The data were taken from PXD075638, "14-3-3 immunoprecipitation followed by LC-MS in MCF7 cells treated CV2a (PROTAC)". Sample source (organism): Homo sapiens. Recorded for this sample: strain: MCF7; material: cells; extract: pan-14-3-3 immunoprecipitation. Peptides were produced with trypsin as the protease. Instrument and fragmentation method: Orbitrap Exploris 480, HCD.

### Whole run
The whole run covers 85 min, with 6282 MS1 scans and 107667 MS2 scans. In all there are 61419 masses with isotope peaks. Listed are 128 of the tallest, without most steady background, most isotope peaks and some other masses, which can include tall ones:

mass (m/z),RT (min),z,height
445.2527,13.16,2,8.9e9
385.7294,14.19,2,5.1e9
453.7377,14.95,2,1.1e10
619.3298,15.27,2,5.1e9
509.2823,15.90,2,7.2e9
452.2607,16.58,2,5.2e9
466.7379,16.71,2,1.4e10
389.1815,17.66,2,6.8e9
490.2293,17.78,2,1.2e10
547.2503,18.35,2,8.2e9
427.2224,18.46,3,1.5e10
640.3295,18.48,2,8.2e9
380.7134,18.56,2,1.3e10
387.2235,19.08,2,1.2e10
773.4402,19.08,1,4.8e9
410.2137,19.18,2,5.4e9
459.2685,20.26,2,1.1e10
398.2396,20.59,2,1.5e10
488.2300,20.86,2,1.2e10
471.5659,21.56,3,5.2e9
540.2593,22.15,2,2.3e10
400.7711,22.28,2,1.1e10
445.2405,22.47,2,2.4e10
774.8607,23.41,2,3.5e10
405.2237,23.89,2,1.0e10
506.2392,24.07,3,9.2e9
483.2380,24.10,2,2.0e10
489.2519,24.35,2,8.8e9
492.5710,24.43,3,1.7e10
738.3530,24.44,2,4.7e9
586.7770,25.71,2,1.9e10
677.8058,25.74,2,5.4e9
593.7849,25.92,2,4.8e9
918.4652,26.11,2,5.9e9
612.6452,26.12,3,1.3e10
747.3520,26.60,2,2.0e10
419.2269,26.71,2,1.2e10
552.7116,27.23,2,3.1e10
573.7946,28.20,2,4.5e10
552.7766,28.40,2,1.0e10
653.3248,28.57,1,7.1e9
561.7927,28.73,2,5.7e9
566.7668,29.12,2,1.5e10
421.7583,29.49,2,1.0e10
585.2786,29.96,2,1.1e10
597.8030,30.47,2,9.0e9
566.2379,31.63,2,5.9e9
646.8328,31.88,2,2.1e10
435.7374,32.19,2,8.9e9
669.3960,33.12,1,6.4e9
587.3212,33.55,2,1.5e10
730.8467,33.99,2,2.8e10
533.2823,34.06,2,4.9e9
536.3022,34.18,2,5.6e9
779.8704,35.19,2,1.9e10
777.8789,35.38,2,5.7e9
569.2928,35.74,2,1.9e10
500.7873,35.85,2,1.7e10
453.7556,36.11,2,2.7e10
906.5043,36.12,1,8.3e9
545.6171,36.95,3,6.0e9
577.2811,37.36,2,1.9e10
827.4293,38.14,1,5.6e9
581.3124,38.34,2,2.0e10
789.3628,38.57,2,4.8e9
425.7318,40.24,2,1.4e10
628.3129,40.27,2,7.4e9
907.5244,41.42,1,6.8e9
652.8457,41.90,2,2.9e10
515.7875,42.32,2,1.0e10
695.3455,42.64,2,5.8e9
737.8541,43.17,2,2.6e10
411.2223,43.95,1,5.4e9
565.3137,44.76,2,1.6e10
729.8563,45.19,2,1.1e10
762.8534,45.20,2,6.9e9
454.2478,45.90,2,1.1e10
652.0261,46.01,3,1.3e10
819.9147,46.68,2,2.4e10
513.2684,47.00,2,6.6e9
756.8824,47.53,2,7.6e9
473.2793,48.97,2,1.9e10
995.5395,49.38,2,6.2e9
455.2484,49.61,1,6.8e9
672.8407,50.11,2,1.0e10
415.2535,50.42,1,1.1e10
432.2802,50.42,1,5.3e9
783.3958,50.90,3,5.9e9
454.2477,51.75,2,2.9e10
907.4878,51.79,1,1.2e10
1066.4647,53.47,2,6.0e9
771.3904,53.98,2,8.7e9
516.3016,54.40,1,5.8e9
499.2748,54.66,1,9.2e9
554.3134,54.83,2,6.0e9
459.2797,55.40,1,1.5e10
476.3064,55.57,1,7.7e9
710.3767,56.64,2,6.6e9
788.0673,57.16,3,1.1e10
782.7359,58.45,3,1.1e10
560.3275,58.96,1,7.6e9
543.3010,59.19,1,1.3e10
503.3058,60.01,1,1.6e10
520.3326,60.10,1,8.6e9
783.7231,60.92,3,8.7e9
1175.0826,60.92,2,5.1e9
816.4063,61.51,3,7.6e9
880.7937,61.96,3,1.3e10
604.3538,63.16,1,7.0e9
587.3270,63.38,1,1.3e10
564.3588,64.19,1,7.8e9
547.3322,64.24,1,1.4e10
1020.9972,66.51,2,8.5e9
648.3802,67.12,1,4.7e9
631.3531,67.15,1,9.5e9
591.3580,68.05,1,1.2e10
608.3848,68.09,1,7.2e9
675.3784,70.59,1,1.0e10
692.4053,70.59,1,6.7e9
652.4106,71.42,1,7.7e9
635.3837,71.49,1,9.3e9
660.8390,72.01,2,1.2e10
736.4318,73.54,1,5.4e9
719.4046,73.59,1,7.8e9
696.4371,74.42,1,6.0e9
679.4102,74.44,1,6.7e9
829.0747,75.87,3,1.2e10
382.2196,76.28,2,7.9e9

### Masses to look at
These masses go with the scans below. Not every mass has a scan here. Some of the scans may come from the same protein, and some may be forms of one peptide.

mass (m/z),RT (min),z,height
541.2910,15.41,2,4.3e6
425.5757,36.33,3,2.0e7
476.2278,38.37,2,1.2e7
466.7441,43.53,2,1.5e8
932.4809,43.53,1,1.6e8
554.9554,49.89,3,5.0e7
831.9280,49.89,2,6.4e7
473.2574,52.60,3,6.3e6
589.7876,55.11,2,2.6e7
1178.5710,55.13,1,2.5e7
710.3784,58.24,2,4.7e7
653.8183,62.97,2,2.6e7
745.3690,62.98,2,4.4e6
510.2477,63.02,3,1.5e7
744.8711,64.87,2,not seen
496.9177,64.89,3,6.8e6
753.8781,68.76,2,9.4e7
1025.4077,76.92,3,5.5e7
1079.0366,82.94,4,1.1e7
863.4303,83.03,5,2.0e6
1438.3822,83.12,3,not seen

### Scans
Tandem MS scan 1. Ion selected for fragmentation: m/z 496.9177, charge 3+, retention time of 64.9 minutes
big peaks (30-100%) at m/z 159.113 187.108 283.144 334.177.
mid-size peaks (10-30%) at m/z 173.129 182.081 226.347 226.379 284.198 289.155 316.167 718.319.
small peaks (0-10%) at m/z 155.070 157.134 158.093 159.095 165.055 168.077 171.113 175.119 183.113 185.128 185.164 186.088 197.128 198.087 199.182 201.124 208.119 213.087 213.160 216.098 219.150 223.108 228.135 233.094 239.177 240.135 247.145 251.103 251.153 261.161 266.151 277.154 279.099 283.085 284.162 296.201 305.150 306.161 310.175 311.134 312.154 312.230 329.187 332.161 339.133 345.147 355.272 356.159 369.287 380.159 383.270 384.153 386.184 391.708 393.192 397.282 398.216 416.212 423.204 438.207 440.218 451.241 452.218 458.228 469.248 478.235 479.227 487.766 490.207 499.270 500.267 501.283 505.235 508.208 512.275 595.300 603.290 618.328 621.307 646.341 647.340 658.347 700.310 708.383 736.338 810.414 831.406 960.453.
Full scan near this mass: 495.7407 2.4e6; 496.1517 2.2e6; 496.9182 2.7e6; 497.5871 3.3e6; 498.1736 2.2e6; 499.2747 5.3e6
Rank 1: not identified

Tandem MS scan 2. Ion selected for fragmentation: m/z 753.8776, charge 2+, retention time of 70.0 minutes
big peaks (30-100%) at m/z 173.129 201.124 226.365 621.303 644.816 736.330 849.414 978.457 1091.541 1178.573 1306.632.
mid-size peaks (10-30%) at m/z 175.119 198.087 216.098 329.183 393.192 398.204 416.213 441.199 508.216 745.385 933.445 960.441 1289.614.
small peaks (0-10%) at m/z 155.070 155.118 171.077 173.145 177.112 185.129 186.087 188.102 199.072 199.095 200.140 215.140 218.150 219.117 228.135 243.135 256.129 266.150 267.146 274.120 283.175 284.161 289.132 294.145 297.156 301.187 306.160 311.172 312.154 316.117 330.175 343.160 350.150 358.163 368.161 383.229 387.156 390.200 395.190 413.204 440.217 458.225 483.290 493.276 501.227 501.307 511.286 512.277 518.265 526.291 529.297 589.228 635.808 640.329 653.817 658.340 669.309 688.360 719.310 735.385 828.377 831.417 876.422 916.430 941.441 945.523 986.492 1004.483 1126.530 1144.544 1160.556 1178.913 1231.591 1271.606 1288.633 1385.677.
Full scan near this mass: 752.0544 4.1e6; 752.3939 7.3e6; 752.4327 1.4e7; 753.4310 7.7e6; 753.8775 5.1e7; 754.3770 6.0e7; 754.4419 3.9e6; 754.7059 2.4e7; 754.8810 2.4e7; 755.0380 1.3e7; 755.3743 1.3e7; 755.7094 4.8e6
Rank 1: TVQSLEIDLDSMR
ID confidence: firm
Runners-up: none
Peak labels: 173.129 = a_2+ | 175.119 = y_1+ | 188.102 = int QS-CO | 198.087 = int QS-H2O | 200.140 = int VQ-CO | 201.124 = b_2+ | 215.140 = int LE-CO | 216.098 = int QS | 228.135 = int VQ | 243.135 = int LE | 289.132 = y_2-NH3+ | 301.187 = a_3+ | 306.160 = y_2+ | 311.172 = b_3-H2O+ | 312.154 = b_3-NH3+ | 329.183 = b_3+ | 358.163 = int EID | 393.192 = y_3+ | 398.204 = b_4-H2O+ | 416.213 = b_4+ | 458.225 = int QSLE | 501.307 = a_5+ | 508.216 = y_4+ | 511.286 = b_5-H2O+ | 512.277 = b_5-NH3+ | 529.297 = b_5+ | 621.303 = y_5+ | 640.329 = b_6-H2O+ | 644.816 = y_11-H2O++ | 653.817 = y_11++ | 658.340 = b_6+ | 719.310 = y_6-NH3+ | 736.330 = y_6+ | 849.414 = y_7+ | 960.441 = y_8-H2O+ | 978.457 = y_8+ | 1091.541 = y_9+ | 1160.556 = y_10-H2O+ | 1178.573 = y_10+ | 1289.614 = y_11-NH3+ | 1306.632 = y_11+

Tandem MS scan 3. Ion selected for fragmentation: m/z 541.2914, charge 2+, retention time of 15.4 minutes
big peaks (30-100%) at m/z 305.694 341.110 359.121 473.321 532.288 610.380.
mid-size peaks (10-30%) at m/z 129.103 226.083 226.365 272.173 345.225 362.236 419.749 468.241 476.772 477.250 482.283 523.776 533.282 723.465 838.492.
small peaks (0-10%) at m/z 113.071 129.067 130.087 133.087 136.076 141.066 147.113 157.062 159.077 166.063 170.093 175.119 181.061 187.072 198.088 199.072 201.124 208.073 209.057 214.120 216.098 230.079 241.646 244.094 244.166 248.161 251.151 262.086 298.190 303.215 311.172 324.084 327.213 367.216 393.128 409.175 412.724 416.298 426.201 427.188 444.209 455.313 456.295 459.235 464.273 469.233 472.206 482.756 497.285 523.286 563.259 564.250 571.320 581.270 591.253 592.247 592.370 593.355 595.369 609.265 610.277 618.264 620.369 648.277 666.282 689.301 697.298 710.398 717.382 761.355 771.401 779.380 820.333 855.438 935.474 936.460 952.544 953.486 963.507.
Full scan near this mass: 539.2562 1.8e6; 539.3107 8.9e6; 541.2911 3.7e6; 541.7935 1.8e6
Rank 1: ENDIHGLRK
ID confidence: firm
Runners-up: none
Peak labels: 129.103 = y_1-H2O+ | 130.087 = y_1-NH3+ | 147.113 = y_1+ | 216.098 = a_2+ | 226.083 = b_2-H2O+ | 230.079 = int ND | 244.094 = b_2+ | 251.151 = int IH | 303.215 = y_2+ | 305.694 = y_5++ | 327.213 = int GLR | 341.110 = b_3-H2O+ | 359.121 = b_3+ | 362.236 = y_6++ | 416.298 = y_3+ | 419.749 = y_7++ | 444.209 = a_4+ | 455.313 = y_4-H2O+ | 456.295 = y_4-NH3+ | 459.235 = b_8-H2O++ | 464.273 = int HGLR | 468.241 = b_8++ | 472.206 = b_4+ | 473.321 = y_4+ | 476.772 = y_8++ | 532.288 = precursor-H2O++ | 581.270 = a_5+ | 591.253 = b_5-H2O+ | 593.355 = y_5-NH3+ | 609.265 = b_5+ | 610.380 = y_5+ | 648.277 = b_6-H2O+ | 666.282 = b_6+ | 723.465 = y_6+ | 761.355 = b_7-H2O+ | 838.492 = y_7+ | 935.474 = b_8+ | 952.544 = y_8+

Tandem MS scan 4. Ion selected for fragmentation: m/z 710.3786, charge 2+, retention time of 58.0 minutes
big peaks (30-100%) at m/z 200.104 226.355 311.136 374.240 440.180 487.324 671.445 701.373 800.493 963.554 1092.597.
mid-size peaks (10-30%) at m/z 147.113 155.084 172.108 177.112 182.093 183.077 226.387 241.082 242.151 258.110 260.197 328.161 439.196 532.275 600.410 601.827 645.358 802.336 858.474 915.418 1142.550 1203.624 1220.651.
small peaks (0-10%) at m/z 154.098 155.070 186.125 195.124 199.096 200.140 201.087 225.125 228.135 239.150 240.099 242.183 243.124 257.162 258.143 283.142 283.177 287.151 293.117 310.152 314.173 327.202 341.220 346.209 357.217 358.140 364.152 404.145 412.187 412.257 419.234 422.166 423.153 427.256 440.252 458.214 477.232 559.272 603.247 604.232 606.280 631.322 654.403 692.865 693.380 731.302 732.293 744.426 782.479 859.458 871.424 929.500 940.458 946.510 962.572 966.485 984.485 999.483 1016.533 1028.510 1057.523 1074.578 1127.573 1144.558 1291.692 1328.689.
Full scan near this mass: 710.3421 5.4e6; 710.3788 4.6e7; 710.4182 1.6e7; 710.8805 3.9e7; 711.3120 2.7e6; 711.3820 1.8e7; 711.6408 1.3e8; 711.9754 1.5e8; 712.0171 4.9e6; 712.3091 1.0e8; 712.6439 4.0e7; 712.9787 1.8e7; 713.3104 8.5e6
Rank 1: QAQEYEALLNIK
ID confidence: firm
Runners-up: none
Peak labels: 147.113 = y_1+ | 172.108 = a_2+ | 182.093 = b_2-H2O+ | 183.077 = b_2-NH3+ | 200.104 = b_2+ | 200.140 = int LN-CO | 201.087 = int EA | 228.135 = int LN | 240.099 = int QE-H2O | 258.110 = int QE | 260.197 = y_2+ | 310.152 = b_3-H2O+ | 311.136 = b_3-NH3+ | 314.173 = int EAL | 328.161 = b_3+ | 341.220 = int LLN | 357.217 = y_3-NH3+ | 364.152 = int YEA | 374.240 = y_3+ | 412.257 = int ALLN | 427.256 = int EALL | 439.196 = b_4-H2O+ | 440.180 = b_4-NH3+ | 477.232 = int YEAL | 487.324 = y_4+ | 600.410 = y_5+ | 601.827 = y_10-H2O++ | 603.247 = b_5-NH3+ | 671.445 = y_6+ | 701.373 = precursor-H2O++ | 731.302 = b_6-H2O+ | 732.293 = b_6-NH3+ | 782.479 = y_7-H2O+ | 800.493 = y_7+ | 802.336 = b_7-H2O+ | 915.418 = b_8-H2O+ | 963.554 = y_8+ | 1028.510 = b_9-H2O+ | 1074.578 = y_9-H2O+ | 1092.597 = y_9+ | 1142.550 = b_10-H2O+ | 1203.624 = y_10-NH3+ | 1220.651 = y_10+ | 1291.692 = y_11+

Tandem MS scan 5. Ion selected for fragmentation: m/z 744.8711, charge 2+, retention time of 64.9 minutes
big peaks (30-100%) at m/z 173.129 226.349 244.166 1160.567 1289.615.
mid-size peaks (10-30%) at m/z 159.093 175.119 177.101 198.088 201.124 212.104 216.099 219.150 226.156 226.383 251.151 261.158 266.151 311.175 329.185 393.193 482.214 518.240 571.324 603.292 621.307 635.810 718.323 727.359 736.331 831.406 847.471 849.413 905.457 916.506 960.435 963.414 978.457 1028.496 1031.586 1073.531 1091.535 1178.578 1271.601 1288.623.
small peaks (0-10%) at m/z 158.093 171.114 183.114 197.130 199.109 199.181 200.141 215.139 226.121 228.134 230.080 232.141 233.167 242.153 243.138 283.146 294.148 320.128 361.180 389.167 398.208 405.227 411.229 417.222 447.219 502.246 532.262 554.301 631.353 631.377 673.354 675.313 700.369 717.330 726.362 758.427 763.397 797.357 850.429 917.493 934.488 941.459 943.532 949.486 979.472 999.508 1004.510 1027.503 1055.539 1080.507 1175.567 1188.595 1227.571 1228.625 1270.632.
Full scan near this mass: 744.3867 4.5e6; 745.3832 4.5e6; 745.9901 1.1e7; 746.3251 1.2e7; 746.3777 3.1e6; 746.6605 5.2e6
Against scan 2, this peptide measures about 18.01 Da lighter. The peaks in common include scan 2's b_3+, y_1+, y_3+, y_5+, y_6+, y_7+, y_8+ and y_9+. Shifted by that mass: scan 2's b_4+ to 398.208, y_10+ to 1160.567, y_11+ to 1288.623.
Rank 1: TVQS(-h2o)LEIDLDSMR
ID confidence: tentative
Runners-up: TVQSLE(-h2o)IDLDSMR (speculative); TVQSLEID(-h2o)LDSMR (speculative); TVQSLEIDLD(-h2o)SMR (speculative)
Peak labels, taking the likeliest candidate: 158.093 = y_1-NH3+ | 173.129 = a_2+ | 175.119 = y_1+ | 183.114 = b_2-H2O+ | 201.124 = b_2+ | 311.175 = b_3-H2O+ | 329.185 = b_3+ | 393.193 = y_3+ | 398.208 = b_4+ | 603.292 = y_5-H2O+ | 621.307 = y_5+ | 635.810 = y_11-H2O++ | 718.323 = y_6-H2O+ | 736.331 = y_6+ | 831.406 = y_7-H2O+ | 849.413 = y_7+ | 850.429 = b_8-H2O+ | 978.457 = y_8+ | 1073.531 = y_9-H2O+ | 1091.535 = y_9+ | 1160.567 = y_10+ | 1271.601 = y_11-NH3+ | 1288.623 = y_11+

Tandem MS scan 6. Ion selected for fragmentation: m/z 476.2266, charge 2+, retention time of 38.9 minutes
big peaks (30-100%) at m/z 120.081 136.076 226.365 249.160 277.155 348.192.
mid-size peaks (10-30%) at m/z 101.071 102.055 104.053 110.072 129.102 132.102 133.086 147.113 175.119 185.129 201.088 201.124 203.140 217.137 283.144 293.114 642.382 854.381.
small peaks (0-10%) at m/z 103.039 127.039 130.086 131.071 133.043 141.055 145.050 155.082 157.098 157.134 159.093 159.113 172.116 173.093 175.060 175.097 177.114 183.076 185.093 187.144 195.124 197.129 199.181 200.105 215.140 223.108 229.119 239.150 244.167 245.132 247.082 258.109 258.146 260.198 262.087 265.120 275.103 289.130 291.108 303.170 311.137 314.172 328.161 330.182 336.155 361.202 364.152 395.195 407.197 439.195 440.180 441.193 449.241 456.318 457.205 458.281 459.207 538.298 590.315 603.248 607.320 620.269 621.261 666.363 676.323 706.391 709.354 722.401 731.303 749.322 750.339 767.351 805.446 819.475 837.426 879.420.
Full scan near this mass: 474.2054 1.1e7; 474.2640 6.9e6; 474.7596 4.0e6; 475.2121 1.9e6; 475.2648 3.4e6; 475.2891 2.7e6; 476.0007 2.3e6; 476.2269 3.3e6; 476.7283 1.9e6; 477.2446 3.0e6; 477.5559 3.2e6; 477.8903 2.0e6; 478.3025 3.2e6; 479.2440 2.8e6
Against scan 4, the neutral mass is about 468.30 Da lighter. Shared peaks include that scan's b_2+ and b_3+. Moved by the same mass: scan 4's y_5+ to 132.102 (y_1+ here), y_6+ to 203.140 (y_2+ here).
Rank 1: QAQEYEAL
ID confidence: good
Runners-up: none
Peak labels: 101.071 = a_1+ | 102.055 = imm E | 132.102 = y_1+ | 136.076 = imm Y | 183.076 = b_2-NH3+ | 185.129 = y_2-H2O+ | 200.105 = b_2+ | 203.140 = y_2+ | 311.137 = b_3-NH3+ | 314.172 = y_3-H2O+ | 328.161 = b_3+ | 439.195 = b_4-H2O+ | 440.180 = b_4-NH3+ | 457.205 = b_4+ | 603.248 = b_5-NH3+ | 620.269 = b_5+ | 731.303 = b_6-H2O+ | 749.322 = b_6+

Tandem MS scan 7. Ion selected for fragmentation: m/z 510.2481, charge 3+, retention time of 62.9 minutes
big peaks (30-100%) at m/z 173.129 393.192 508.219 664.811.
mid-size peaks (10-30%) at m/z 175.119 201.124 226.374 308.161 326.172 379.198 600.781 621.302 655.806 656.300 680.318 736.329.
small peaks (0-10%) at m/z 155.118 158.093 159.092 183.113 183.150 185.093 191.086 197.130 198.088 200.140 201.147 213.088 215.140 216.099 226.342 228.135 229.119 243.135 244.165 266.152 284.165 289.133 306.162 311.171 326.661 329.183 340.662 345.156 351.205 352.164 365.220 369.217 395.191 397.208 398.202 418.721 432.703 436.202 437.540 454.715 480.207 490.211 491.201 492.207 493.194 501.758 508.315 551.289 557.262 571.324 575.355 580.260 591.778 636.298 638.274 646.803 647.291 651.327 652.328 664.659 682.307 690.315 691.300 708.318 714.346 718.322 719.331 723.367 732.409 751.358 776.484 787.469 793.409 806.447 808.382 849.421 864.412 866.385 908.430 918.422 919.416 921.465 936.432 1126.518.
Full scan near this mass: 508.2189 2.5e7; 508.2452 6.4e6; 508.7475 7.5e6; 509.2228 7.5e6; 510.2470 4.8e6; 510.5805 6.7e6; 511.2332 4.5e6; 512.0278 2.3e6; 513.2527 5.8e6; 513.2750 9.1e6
Compared with scan 2, the neutral mass is about 21.98 Da heavier. Recurring here: scan 2's b_3+, y_1+, y_2+, y_3+, y_4+, y_5+, y_6+ and y_7+. Moved by the same mass, divided by the ion's charge: that scan's b_6+ to 680.318, y_11++ to 664.811.
Rank 1: TVQSLEIDLDSMR with a sodium ion in place of a proton (+21.982 Da) (unlocalised)
ID confidence: good
Runners-up: none
Peak labels: 158.093 = y_1-NH3+ | 173.129 = a_2+ | 175.119 = y_1+ | 183.113 = b_2-H2O+ | 198.088 = int QS-H2O | 200.140 = int VQ-CO | 201.124 = b_2+ | 216.099 = int QS | 228.135 = int VQ | 229.119 = int ID | 289.133 = y_2-NH3+ | 306.162 = y_2+ | 311.171 = b_3-H2O+ | 329.183 = b_3+ | 393.192 = y_3+ | 398.202 = b_4-H2O+ | 480.207 = int QSLE(na) | 490.211 = y_4-H2O+ | 492.207 = y_8-NH3++ | 508.219 = y_4+ | 557.262 = y_9++ | 591.778 = y_10-H2O++ | 600.781 = y_10++ | 621.302 = y_5+ | 652.328 = a_6+ | 655.806 = y_11-H2O++ | 656.300 = y_11-NH3++ | 664.811 = y_11++ | 680.318 = b_6+ | 714.346 = y_12++ | 718.322 = y_6-H2O+ | 736.329 = y_6+ | 793.409 = b_7+ | 849.421 = y_7+ | 908.430 = b_8+

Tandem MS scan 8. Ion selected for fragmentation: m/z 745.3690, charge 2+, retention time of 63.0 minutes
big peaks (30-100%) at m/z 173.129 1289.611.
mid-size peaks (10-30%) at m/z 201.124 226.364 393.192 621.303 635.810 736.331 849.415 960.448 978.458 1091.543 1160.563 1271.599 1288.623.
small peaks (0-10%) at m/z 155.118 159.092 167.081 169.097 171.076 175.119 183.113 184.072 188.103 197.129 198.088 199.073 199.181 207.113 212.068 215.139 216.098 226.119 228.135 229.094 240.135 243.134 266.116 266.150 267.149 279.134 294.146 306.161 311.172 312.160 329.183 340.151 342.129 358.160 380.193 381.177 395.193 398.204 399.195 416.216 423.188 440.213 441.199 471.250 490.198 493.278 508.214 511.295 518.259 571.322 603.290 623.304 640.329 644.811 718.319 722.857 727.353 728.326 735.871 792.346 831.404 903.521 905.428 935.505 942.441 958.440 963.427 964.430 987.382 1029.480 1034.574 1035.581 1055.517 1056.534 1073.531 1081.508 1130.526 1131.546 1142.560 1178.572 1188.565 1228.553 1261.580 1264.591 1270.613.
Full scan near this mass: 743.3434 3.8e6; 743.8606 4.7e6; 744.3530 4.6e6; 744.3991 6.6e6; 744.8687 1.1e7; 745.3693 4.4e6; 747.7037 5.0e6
Compared with scan 2, the neutral mass is about 17.02 Da lighter. Shared peaks include scan 2's y_3+, y_4+, y_5+, y_6+, y_7+, y_8+, y_9+ and y_10+. Shifted by that mass: scan 2's y_11+ to 1289.611.
Rank 1: TVQ(-nh3)SLEIDLDSMR
ID confidence: fair
Runners-up: none
Peak labels: 171.076 = int Q(-nh3)S-CO | 173.129 = a_2+ | 175.119 = y_1+ | 183.113 = b_2-H2O+ | 199.073 = int Q(-nh3)S | 201.124 = b_2+ | 215.139 = int LE-CO | 243.134 = int LE | 294.146 = b_3-H2O+ | 306.161 = y_2+ | 340.151 = int EID-H2O | 358.160 = int EID | 381.177 = b_4-H2O+ | 393.192 = y_3+ | 441.199 = int Q(-nh3)SLE | 508.214 = y_4+ | 603.290 = y_5-H2O+ | 621.303 = y_5+ | 623.304 = b_6-H2O+ | 718.319 = y_6-H2O+ | 736.331 = y_6+ | 831.404 = y_7-H2O+ | 849.415 = y_7+ | 960.448 = y_8-H2O+ | 978.458 = y_8+ | 1073.531 = y_9-H2O+ | 1091.543 = y_9+ | 1160.563 = y_10-H2O+ | 1178.572 = y_10+ | 1271.599 = y_11-H2O+ | 1289.611 = y_11+

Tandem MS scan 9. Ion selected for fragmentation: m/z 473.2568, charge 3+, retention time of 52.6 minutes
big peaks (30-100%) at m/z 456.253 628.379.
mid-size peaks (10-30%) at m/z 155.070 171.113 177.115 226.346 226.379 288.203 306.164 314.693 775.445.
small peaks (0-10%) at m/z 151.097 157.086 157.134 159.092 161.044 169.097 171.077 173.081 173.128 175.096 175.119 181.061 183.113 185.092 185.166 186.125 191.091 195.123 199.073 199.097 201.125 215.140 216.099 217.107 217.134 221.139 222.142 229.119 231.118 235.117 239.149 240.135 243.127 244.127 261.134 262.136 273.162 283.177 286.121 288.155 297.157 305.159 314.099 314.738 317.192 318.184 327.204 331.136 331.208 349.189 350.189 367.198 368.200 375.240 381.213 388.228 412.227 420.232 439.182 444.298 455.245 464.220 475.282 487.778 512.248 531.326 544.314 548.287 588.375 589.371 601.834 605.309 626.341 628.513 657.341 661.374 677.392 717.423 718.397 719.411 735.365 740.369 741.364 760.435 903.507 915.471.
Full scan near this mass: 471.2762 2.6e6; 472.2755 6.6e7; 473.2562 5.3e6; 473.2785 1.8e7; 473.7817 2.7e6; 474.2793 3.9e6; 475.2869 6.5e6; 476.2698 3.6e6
Rank 1: SQDLAK(cam)IMADIR
ID confidence: good
Runners-up: none
Peak labels: 175.119 = y_1+ | 199.073 = b_2-NH3+ | 216.099 = b_2+ | 288.203 = y_2+ | 314.099 = b_3-NH3+ | 456.253 = y_4-H2O+ | 487.778 = y_8++ | 544.314 = y_9++ | 601.834 = y_10++ | 605.309 = y_5+ | 657.341 = y_11-NH3++ | 718.397 = y_6+ | 903.507 = y_7+

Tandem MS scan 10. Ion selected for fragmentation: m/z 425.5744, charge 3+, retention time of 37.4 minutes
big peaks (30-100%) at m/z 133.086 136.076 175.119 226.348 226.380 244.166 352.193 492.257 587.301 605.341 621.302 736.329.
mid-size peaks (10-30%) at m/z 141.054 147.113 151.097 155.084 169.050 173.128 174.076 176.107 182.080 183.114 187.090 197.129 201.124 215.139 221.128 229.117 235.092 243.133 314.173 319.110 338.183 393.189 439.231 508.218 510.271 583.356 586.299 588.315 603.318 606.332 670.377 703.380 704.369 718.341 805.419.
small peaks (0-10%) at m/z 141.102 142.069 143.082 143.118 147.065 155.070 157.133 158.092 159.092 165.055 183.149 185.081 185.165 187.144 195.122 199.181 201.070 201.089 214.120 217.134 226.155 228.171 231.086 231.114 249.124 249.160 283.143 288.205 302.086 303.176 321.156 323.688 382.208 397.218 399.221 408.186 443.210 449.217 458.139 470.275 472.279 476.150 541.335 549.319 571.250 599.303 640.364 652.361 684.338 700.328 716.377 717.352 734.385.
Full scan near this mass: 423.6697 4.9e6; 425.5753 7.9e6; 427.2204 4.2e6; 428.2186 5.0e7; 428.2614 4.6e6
Rank 1: no peptide assigned

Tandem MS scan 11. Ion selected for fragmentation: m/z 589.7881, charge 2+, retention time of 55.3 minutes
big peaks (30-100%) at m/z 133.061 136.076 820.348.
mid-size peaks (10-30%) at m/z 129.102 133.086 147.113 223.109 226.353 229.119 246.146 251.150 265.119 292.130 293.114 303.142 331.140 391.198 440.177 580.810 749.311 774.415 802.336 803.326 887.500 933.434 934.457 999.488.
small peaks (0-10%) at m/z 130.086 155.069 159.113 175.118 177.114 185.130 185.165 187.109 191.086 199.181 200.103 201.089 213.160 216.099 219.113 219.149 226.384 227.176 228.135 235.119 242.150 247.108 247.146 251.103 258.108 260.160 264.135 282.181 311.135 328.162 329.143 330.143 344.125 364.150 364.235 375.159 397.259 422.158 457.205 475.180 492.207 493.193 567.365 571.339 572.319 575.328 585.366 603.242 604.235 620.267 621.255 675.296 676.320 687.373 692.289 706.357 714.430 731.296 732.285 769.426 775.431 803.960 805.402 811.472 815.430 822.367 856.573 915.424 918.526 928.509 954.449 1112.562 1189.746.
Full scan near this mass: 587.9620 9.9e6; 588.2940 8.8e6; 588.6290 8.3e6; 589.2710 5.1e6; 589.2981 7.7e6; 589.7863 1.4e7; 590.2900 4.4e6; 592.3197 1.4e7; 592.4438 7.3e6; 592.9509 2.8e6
Against scan 6, the neutral mass is about 227.12 Da heavier. Shared peaks include scan 6's b_2+, b_3+, b_4+, b_5+ and b_6+.
Rank 1: QAQEYEALLN
ID confidence: firm
Runners-up: none
Peak labels: 133.061 = y_1+ | 136.076 = imm Y | 200.103 = b_2+ | 228.135 = y_2-H2O+ | 229.119 = y_2-NH3+ | 246.146 = y_2+ | 311.135 = b_3-NH3+ | 328.162 = b_3+ | 364.150 = int YEA | 422.158 = int EYE | 440.177 = b_4-NH3+ | 457.205 = b_4+ | 492.207 = int AQEY | 493.193 = int EYEA | 603.242 = b_5-NH3+ | 620.267 = b_5+ | 731.296 = b_6-H2O+ | 732.285 = b_6-NH3+ | 749.311 = b_6+ | 802.336 = b_7-H2O+ | 803.326 = b_7-NH3+ | 820.348 = b_7+ | 915.424 = b_8-H2O+ | 933.434 = b_8+

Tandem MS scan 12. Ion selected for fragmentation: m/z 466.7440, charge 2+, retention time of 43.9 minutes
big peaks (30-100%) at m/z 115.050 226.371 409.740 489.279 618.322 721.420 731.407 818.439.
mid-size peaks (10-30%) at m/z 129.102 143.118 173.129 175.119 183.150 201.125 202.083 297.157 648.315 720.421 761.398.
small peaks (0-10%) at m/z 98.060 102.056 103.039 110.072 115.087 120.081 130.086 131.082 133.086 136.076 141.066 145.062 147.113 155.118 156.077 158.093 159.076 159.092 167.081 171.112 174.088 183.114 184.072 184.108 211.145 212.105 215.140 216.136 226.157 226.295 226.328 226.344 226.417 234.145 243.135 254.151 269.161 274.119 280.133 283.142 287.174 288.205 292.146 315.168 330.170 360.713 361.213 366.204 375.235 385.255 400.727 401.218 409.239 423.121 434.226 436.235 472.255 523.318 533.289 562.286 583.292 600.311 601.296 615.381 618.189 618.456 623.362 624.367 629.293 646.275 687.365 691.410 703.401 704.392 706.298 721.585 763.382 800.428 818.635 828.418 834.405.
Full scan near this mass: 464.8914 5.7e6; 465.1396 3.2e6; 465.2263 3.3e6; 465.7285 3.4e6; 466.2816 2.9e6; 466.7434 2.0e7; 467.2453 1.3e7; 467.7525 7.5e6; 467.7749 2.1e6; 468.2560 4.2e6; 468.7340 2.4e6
Rank 1: (carb)-ASLENSLR
ID confidence: good
Runners-up: none
Peak labels: 102.056 = imm E | 115.050 = b_1+ | 158.093 = y_1-NH3+ | 173.129 = int SL-CO | 174.088 = a_2+ | 175.119 = y_1+ | 183.114 = int SL-H2O | 184.072 = b_2-H2O+ | 201.125 = int SL | 202.083 = b_2+ | 215.140 = int LE-CO | 243.135 = int LE | 287.174 = a_3+ | 288.205 = y_2+ | 297.157 = b_3-H2O+ | 315.168 = b_3+ | 366.204 = y_6++ | 375.235 = y_3+ | 472.255 = y_4-NH3+ | 489.279 = y_4+ | 600.311 = y_5-H2O+ | 601.296 = y_5-NH3+ | 618.322 = y_5+ | 731.407 = y_6+ | 800.428 = y_7-H2O+ | 818.439 = y_7+

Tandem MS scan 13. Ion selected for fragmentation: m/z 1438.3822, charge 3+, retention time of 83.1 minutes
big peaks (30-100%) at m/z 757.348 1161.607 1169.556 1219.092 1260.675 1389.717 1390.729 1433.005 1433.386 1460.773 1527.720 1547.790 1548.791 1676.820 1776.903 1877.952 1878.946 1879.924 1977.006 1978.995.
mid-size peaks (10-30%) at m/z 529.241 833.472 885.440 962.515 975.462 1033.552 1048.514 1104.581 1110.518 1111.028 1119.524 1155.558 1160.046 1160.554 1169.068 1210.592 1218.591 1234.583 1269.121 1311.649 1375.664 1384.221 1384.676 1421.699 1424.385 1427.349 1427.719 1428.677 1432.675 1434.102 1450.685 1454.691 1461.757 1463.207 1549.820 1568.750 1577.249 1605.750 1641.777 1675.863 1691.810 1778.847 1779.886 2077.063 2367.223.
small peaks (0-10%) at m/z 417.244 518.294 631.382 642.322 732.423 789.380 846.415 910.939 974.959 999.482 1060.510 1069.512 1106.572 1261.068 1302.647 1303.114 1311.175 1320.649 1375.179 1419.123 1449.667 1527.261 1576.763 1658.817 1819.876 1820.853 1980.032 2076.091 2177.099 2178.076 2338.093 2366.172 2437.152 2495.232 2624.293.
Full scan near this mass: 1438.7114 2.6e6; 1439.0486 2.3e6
Rank 1: NREELDKYWSQQIEESTTVVTTQSAEVGAAETTLTELR
ID confidence: firm
Runners-up: none
Peak labels: 417.244 = y_3+ | 518.294 = y_4+ | 529.241 = b_4+ | 631.382 = y_5+ | 642.322 = b_5+ | 732.423 = y_6+ | 757.348 = b_6+ | 789.380 = b_12++ | 833.472 = y_7+ | 885.440 = b_7+ | 962.515 = y_8+ | 974.959 = b_15++ | 975.462 = b_15++ 13C | 1033.552 = y_9+ | 1048.514 = b_8+ | 1104.581 = y_10+ | 1110.518 = b_18-H2O++ | 1111.028 = b_18-H2O++ 13C | 1119.524 = b_18++ | 1160.046 = b_19-H2O++ | 1160.554 = b_19-NH3++ | 1161.607 = y_11+ | 1169.068 = b_19++ | 1218.591 = b_20++ | 1219.092 = b_20++ 13C | 1234.583 = b_9+ | 1260.675 = y_12+ | 1269.121 = b_21++ | 1375.179 = b_23-NH3++ | 1389.717 = y_13+ | 1390.729 = y_13+ 13C | 1432.675 = precursor-NH3+++ | 1433.005 = precursor-NH3+++ 13C | 1449.667 = b_11+ | 1460.773 = y_14+ | 1547.790 = y_15+ | 1548.791 = y_15+ 13C | 1576.763 = b_27++ | 1658.817 = y_16-NH3+ | 1675.863 = y_16+ | 1776.903 = y_17+ | 1819.876 = b_14+ | 1877.952 = y_18+ | 1878.946 = y_18+ 13C | 1977.006 = y_19+ | 2076.091 = y_20+ | 2177.099 = y_21+

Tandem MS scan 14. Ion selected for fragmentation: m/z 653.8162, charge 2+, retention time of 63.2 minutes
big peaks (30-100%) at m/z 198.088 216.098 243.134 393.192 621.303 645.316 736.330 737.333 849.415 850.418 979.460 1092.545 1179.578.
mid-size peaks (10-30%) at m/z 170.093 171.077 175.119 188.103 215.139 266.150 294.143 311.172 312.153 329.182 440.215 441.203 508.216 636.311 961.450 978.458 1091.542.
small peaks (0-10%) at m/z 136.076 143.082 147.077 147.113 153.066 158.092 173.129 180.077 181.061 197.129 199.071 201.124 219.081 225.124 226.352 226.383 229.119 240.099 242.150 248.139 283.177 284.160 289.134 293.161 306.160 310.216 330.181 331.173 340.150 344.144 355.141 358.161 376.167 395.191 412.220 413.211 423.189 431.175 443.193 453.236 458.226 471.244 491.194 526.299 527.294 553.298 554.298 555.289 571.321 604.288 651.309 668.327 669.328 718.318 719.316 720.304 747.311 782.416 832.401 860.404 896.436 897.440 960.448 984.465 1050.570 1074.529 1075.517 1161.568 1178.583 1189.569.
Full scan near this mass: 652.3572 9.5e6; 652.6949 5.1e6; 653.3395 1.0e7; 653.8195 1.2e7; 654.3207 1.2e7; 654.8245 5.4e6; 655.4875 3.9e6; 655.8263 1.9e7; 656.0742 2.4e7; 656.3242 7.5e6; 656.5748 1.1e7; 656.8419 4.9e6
Compared with scan 2, the neutral mass is about 200.12 Da lighter. Shared peaks include that scan's y_3+, y_4+, y_5+, y_6+, y_7+, y_8+, y_9+ and y_10+. Shifted by that mass: scan 2's b_5+ to 329.182 (b_3+ here), b_6+ to 458.226 (b_4+ here).
Rank 1: QSLEIDLDSMR
ID confidence: firm
Runners-up: none
Peak labels: 158.092 = y_1-NH3+ | 173.129 = int SL-CO | 175.119 = y_1+ | 188.103 = a_2+ | 198.088 = b_2-H2O+ | 199.071 = b_2-NH3+ | 201.124 = int SL | 215.139 = int LE-CO | 216.098 = b_2+ | 219.081 = int SM | 225.124 = int LE-H2O | 229.119 = int ID | 243.134 = int LE | 289.134 = y_2-NH3+ | 306.160 = y_2+ | 311.172 = b_3-H2O+ | 312.153 = b_3-NH3+ | 329.182 = b_3+ | 340.150 = int EID-H2O | 344.144 = int DLD | 358.161 = int EID | 376.167 = y_3-NH3+ | 393.192 = y_3+ | 431.175 = int DLDS | 440.215 = b_4-H2O+ | 441.203 = b_4-NH3+ | 458.226 = b_4+ | 471.244 = int LEID | 491.194 = y_4-NH3+ | 508.216 = y_4+ | 553.298 = b_5-H2O+ | 621.303 = y_5+ | 668.327 = b_6-H2O+ | 718.318 = y_6-H2O+ | 736.330 = y_6+ | 849.415 = y_7+ | 896.436 = b_8-H2O+ | 960.448 = y_8-H2O+ | 978.458 = y_8+ | 1091.542 = y_9+ | 1178.583 = y_10+

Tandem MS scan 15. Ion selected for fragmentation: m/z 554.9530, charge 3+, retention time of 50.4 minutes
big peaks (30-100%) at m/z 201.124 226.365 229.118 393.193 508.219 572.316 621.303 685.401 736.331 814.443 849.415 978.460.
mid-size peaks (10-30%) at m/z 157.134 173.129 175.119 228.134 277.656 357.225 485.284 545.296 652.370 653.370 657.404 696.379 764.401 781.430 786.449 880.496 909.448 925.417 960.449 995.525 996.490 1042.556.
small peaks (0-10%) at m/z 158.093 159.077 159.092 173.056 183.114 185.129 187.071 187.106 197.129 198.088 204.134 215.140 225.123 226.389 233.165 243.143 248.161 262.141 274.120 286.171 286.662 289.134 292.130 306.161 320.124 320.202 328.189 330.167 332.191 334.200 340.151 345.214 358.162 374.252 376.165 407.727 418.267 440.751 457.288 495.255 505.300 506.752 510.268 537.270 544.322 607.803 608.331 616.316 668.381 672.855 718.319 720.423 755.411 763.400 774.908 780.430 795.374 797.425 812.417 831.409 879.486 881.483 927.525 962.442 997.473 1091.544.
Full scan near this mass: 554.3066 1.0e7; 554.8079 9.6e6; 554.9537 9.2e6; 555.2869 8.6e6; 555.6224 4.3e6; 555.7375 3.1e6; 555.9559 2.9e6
Against scan 2, this peptide measures about 156.10 Da heavier. The peaks in common include that scan's y_2+, y_3+, y_4+, y_5+, y_6+, y_7+, y_8+ and y_9+. Shifted by that mass: that scan's b_2+ to 357.225 (b_3+ here), b_3+ to 485.284 (b_4+ here), b_4+ to 572.316 (b_5+ here), b_5+ to 685.401 (b_6+ here), b_6+ to 814.443 (b_7+ here).
Rank 1: RTVQSLEIDLDSMR
ID confidence: firm
Runners-up: none
Peak labels: 158.093 = y_1-NH3+ | 173.129 = int TV-CO | 175.119 = y_1+ | 183.114 = int TV-H2O | 201.124 = int TV | 228.134 = int VQ | 229.118 = int ID | 243.143 = b_4++ | 277.656 = b_5-H2O++ | 286.662 = b_5++ | 289.134 = y_2-NH3+ | 306.161 = y_2+ | 330.167 = int SLE | 334.200 = b_6-H2O++ | 340.151 = int EID-H2O | 357.225 = b_3+ | 358.162 = int EID | 376.165 = y_3-NH3+ | 393.193 = y_3+ | 407.727 = b_7++ | 457.288 = a_4+ | 485.284 = b_4+ | 508.219 = y_4+ | 537.270 = y_9-H2O++ | 544.322 = a_5+ | 572.316 = b_5+ | 621.303 = y_5+ | 657.404 = a_6+ | 668.381 = b_6-NH3+ | 685.401 = b_6+ | 718.319 = y_6-H2O+ | 736.331 = y_6+ | 786.449 = a_7+ | 814.443 = b_7+ | 831.409 = y_7-H2O+ | 849.415 = y_7+ | 927.525 = b_8+ | 960.449 = y_8-H2O+ | 978.460 = y_8+ | 1042.556 = b_9+ | 1091.544 = y_9+

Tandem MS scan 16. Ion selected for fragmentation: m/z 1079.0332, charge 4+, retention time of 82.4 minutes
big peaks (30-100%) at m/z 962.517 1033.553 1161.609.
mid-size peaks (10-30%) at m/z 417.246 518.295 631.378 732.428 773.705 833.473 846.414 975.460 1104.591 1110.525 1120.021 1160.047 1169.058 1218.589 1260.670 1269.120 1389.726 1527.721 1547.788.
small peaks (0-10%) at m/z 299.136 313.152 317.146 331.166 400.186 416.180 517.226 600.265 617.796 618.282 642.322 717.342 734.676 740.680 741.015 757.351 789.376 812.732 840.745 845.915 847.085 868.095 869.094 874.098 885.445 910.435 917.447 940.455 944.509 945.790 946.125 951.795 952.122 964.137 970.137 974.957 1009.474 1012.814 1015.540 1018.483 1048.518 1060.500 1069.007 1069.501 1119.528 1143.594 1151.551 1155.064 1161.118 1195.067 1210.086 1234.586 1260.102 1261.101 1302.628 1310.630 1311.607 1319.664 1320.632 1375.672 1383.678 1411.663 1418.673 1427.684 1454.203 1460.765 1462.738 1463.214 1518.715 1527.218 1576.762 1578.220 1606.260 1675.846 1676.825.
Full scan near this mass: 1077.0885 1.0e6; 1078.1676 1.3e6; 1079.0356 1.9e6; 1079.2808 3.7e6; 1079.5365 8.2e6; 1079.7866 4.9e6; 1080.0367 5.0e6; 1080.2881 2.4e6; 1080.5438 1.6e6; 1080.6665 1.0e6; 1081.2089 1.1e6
The same neutral mass as scan 13, at another charge. Shared peaks include scan 13's y_9+, y_10+, y_11+, y_12+, y_13+, y_14+, y_15+ and y_16+.
Rank 1: NREELDKYWSQQIEESTTVVTTQSAEVGAAETTLTELR
ID confidence: firm
Runners-up: none
Peak labels: 299.136 = int TQS-H2O | 313.152 = b_5-NH3++ | 317.146 = int TQS | 416.180 = int QSAE | 417.246 = y_3+ | 518.295 = y_4+ | 617.796 = b_9++ | 631.378 = y_5+ | 642.322 = b_5+ | 732.428 = y_6+ | 757.351 = b_6+ | 789.376 = b_12++ | 812.732 = b_20+++ | 833.473 = y_7+ | 845.915 = b_13++ | 846.414 = b_21+++ | 885.445 = b_7+ | 910.435 = b_14++ | 944.509 = y_8-H2O+ | 951.795 = b_24+++ | 952.122 = b_24+++ 13C | 962.517 = y_8+ | 974.957 = b_15++ | 975.460 = b_25+++ | 1009.474 = b_16-H2O++ | 1015.540 = y_9-H2O+ | 1018.483 = b_16++ | 1033.553 = y_9+ | 1048.518 = b_8+ | 1069.007 = b_17++ | 1069.501 = b_17++ 13C | 1104.591 = y_10+ | 1110.525 = b_18-H2O++ | 1119.528 = b_18++ | 1120.021 = b_18++ 13C | 1143.594 = y_11-H2O+ | 1160.047 = b_19-H2O++ | 1161.609 = y_11+ | 1169.058 = b_19++ | 1210.086 = b_20-NH3++ | 1218.589 = b_20++ | 1234.586 = b_9+ | 1260.102 = b_21-H2O++ | 1260.670 = y_12+ | 1269.120 = b_21++ | 1310.630 = b_22-H2O++ | 1383.678 = b_23++ | 1389.726 = y_13+ | 1418.673 = b_24-NH3++ | 1454.203 = b_25-NH3++ | 1460.765 = y_14+ | 1518.715 = b_26-NH3++ | 1527.218 = b_26++ | 1527.721 = b_26++ 13C | 1547.788 = y_15+ | 1576.762 = b_27++ | 1675.846 = y_16+

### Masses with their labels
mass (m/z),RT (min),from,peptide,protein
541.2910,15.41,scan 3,ENDIHGLRK,KRT18 (or a close relative)
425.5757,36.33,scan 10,unknown,-
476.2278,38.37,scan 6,QAQEYEAL,KRT18 (or a close relative)
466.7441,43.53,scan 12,(carb)-ASLENSLR,KRT18 (or a close relative)
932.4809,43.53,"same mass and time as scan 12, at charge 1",(carb)-ASLENSLR,KRT18 (or a close relative)
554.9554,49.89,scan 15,RTVQSLEIDLDSMR,KRT18 (or a close relative)
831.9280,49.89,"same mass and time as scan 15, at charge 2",RTVQSLEIDLDSMR,KRT18 (or a close relative)
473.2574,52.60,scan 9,SQDLAK(cam)IMADIR,KRT18 (or a close relative)
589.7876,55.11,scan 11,QAQEYEALLN,KRT18 (or a close relative)
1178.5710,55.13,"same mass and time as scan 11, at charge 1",QAQEYEALLN,KRT18 (or a close relative)
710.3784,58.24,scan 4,QAQEYEALLNIK,KRT18 (or a close relative)
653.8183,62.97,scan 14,QSLEIDLDSMR,KRT18 (or a close relative)
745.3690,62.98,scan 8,TVQ(-nh3)SLEIDLDSMR (uncertain),"KRT18 (or a close relative), if the peptide is right"
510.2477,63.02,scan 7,"TVQSLEIDLDSMR, carrying a sodium ion in place of a proton (+21.982 Da) at an undetermined site",KRT18 (or a close relative)
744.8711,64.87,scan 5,TVQS(-h2o)LEIDLDSMR (site uncertain),KRT18 (or a close relative)
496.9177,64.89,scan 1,unknown,-
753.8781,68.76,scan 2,TVQSLEIDLDSMR,KRT18 (or a close relative)
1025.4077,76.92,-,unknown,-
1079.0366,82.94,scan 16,NREELDKYWSQQIEESTTVVTTQSAEVGAAETTLTELR,KRT18 (or a close relative)
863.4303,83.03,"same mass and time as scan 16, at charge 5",NREELDKYWSQQIEESTTVVTTQSAEVGAAETTLTELR,KRT18 (or a close relative)
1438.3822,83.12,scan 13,NREELDKYWSQQIEESTTVVTTQSAEVGAAETTLTELR,KRT18 (or a close relative)

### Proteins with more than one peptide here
- Scans 2, 3, 4, 5, 6, 7, 9, 11, 12, 13, 14, 15 and 16: 10 peptides of Keratin, type I cytoskeletal 18 (KRT18, P05783). These scans cover residues 179-187, 242-253, 263-314, 318-325 and 359-370 of its 430 residues. Scan 8 may belong here too.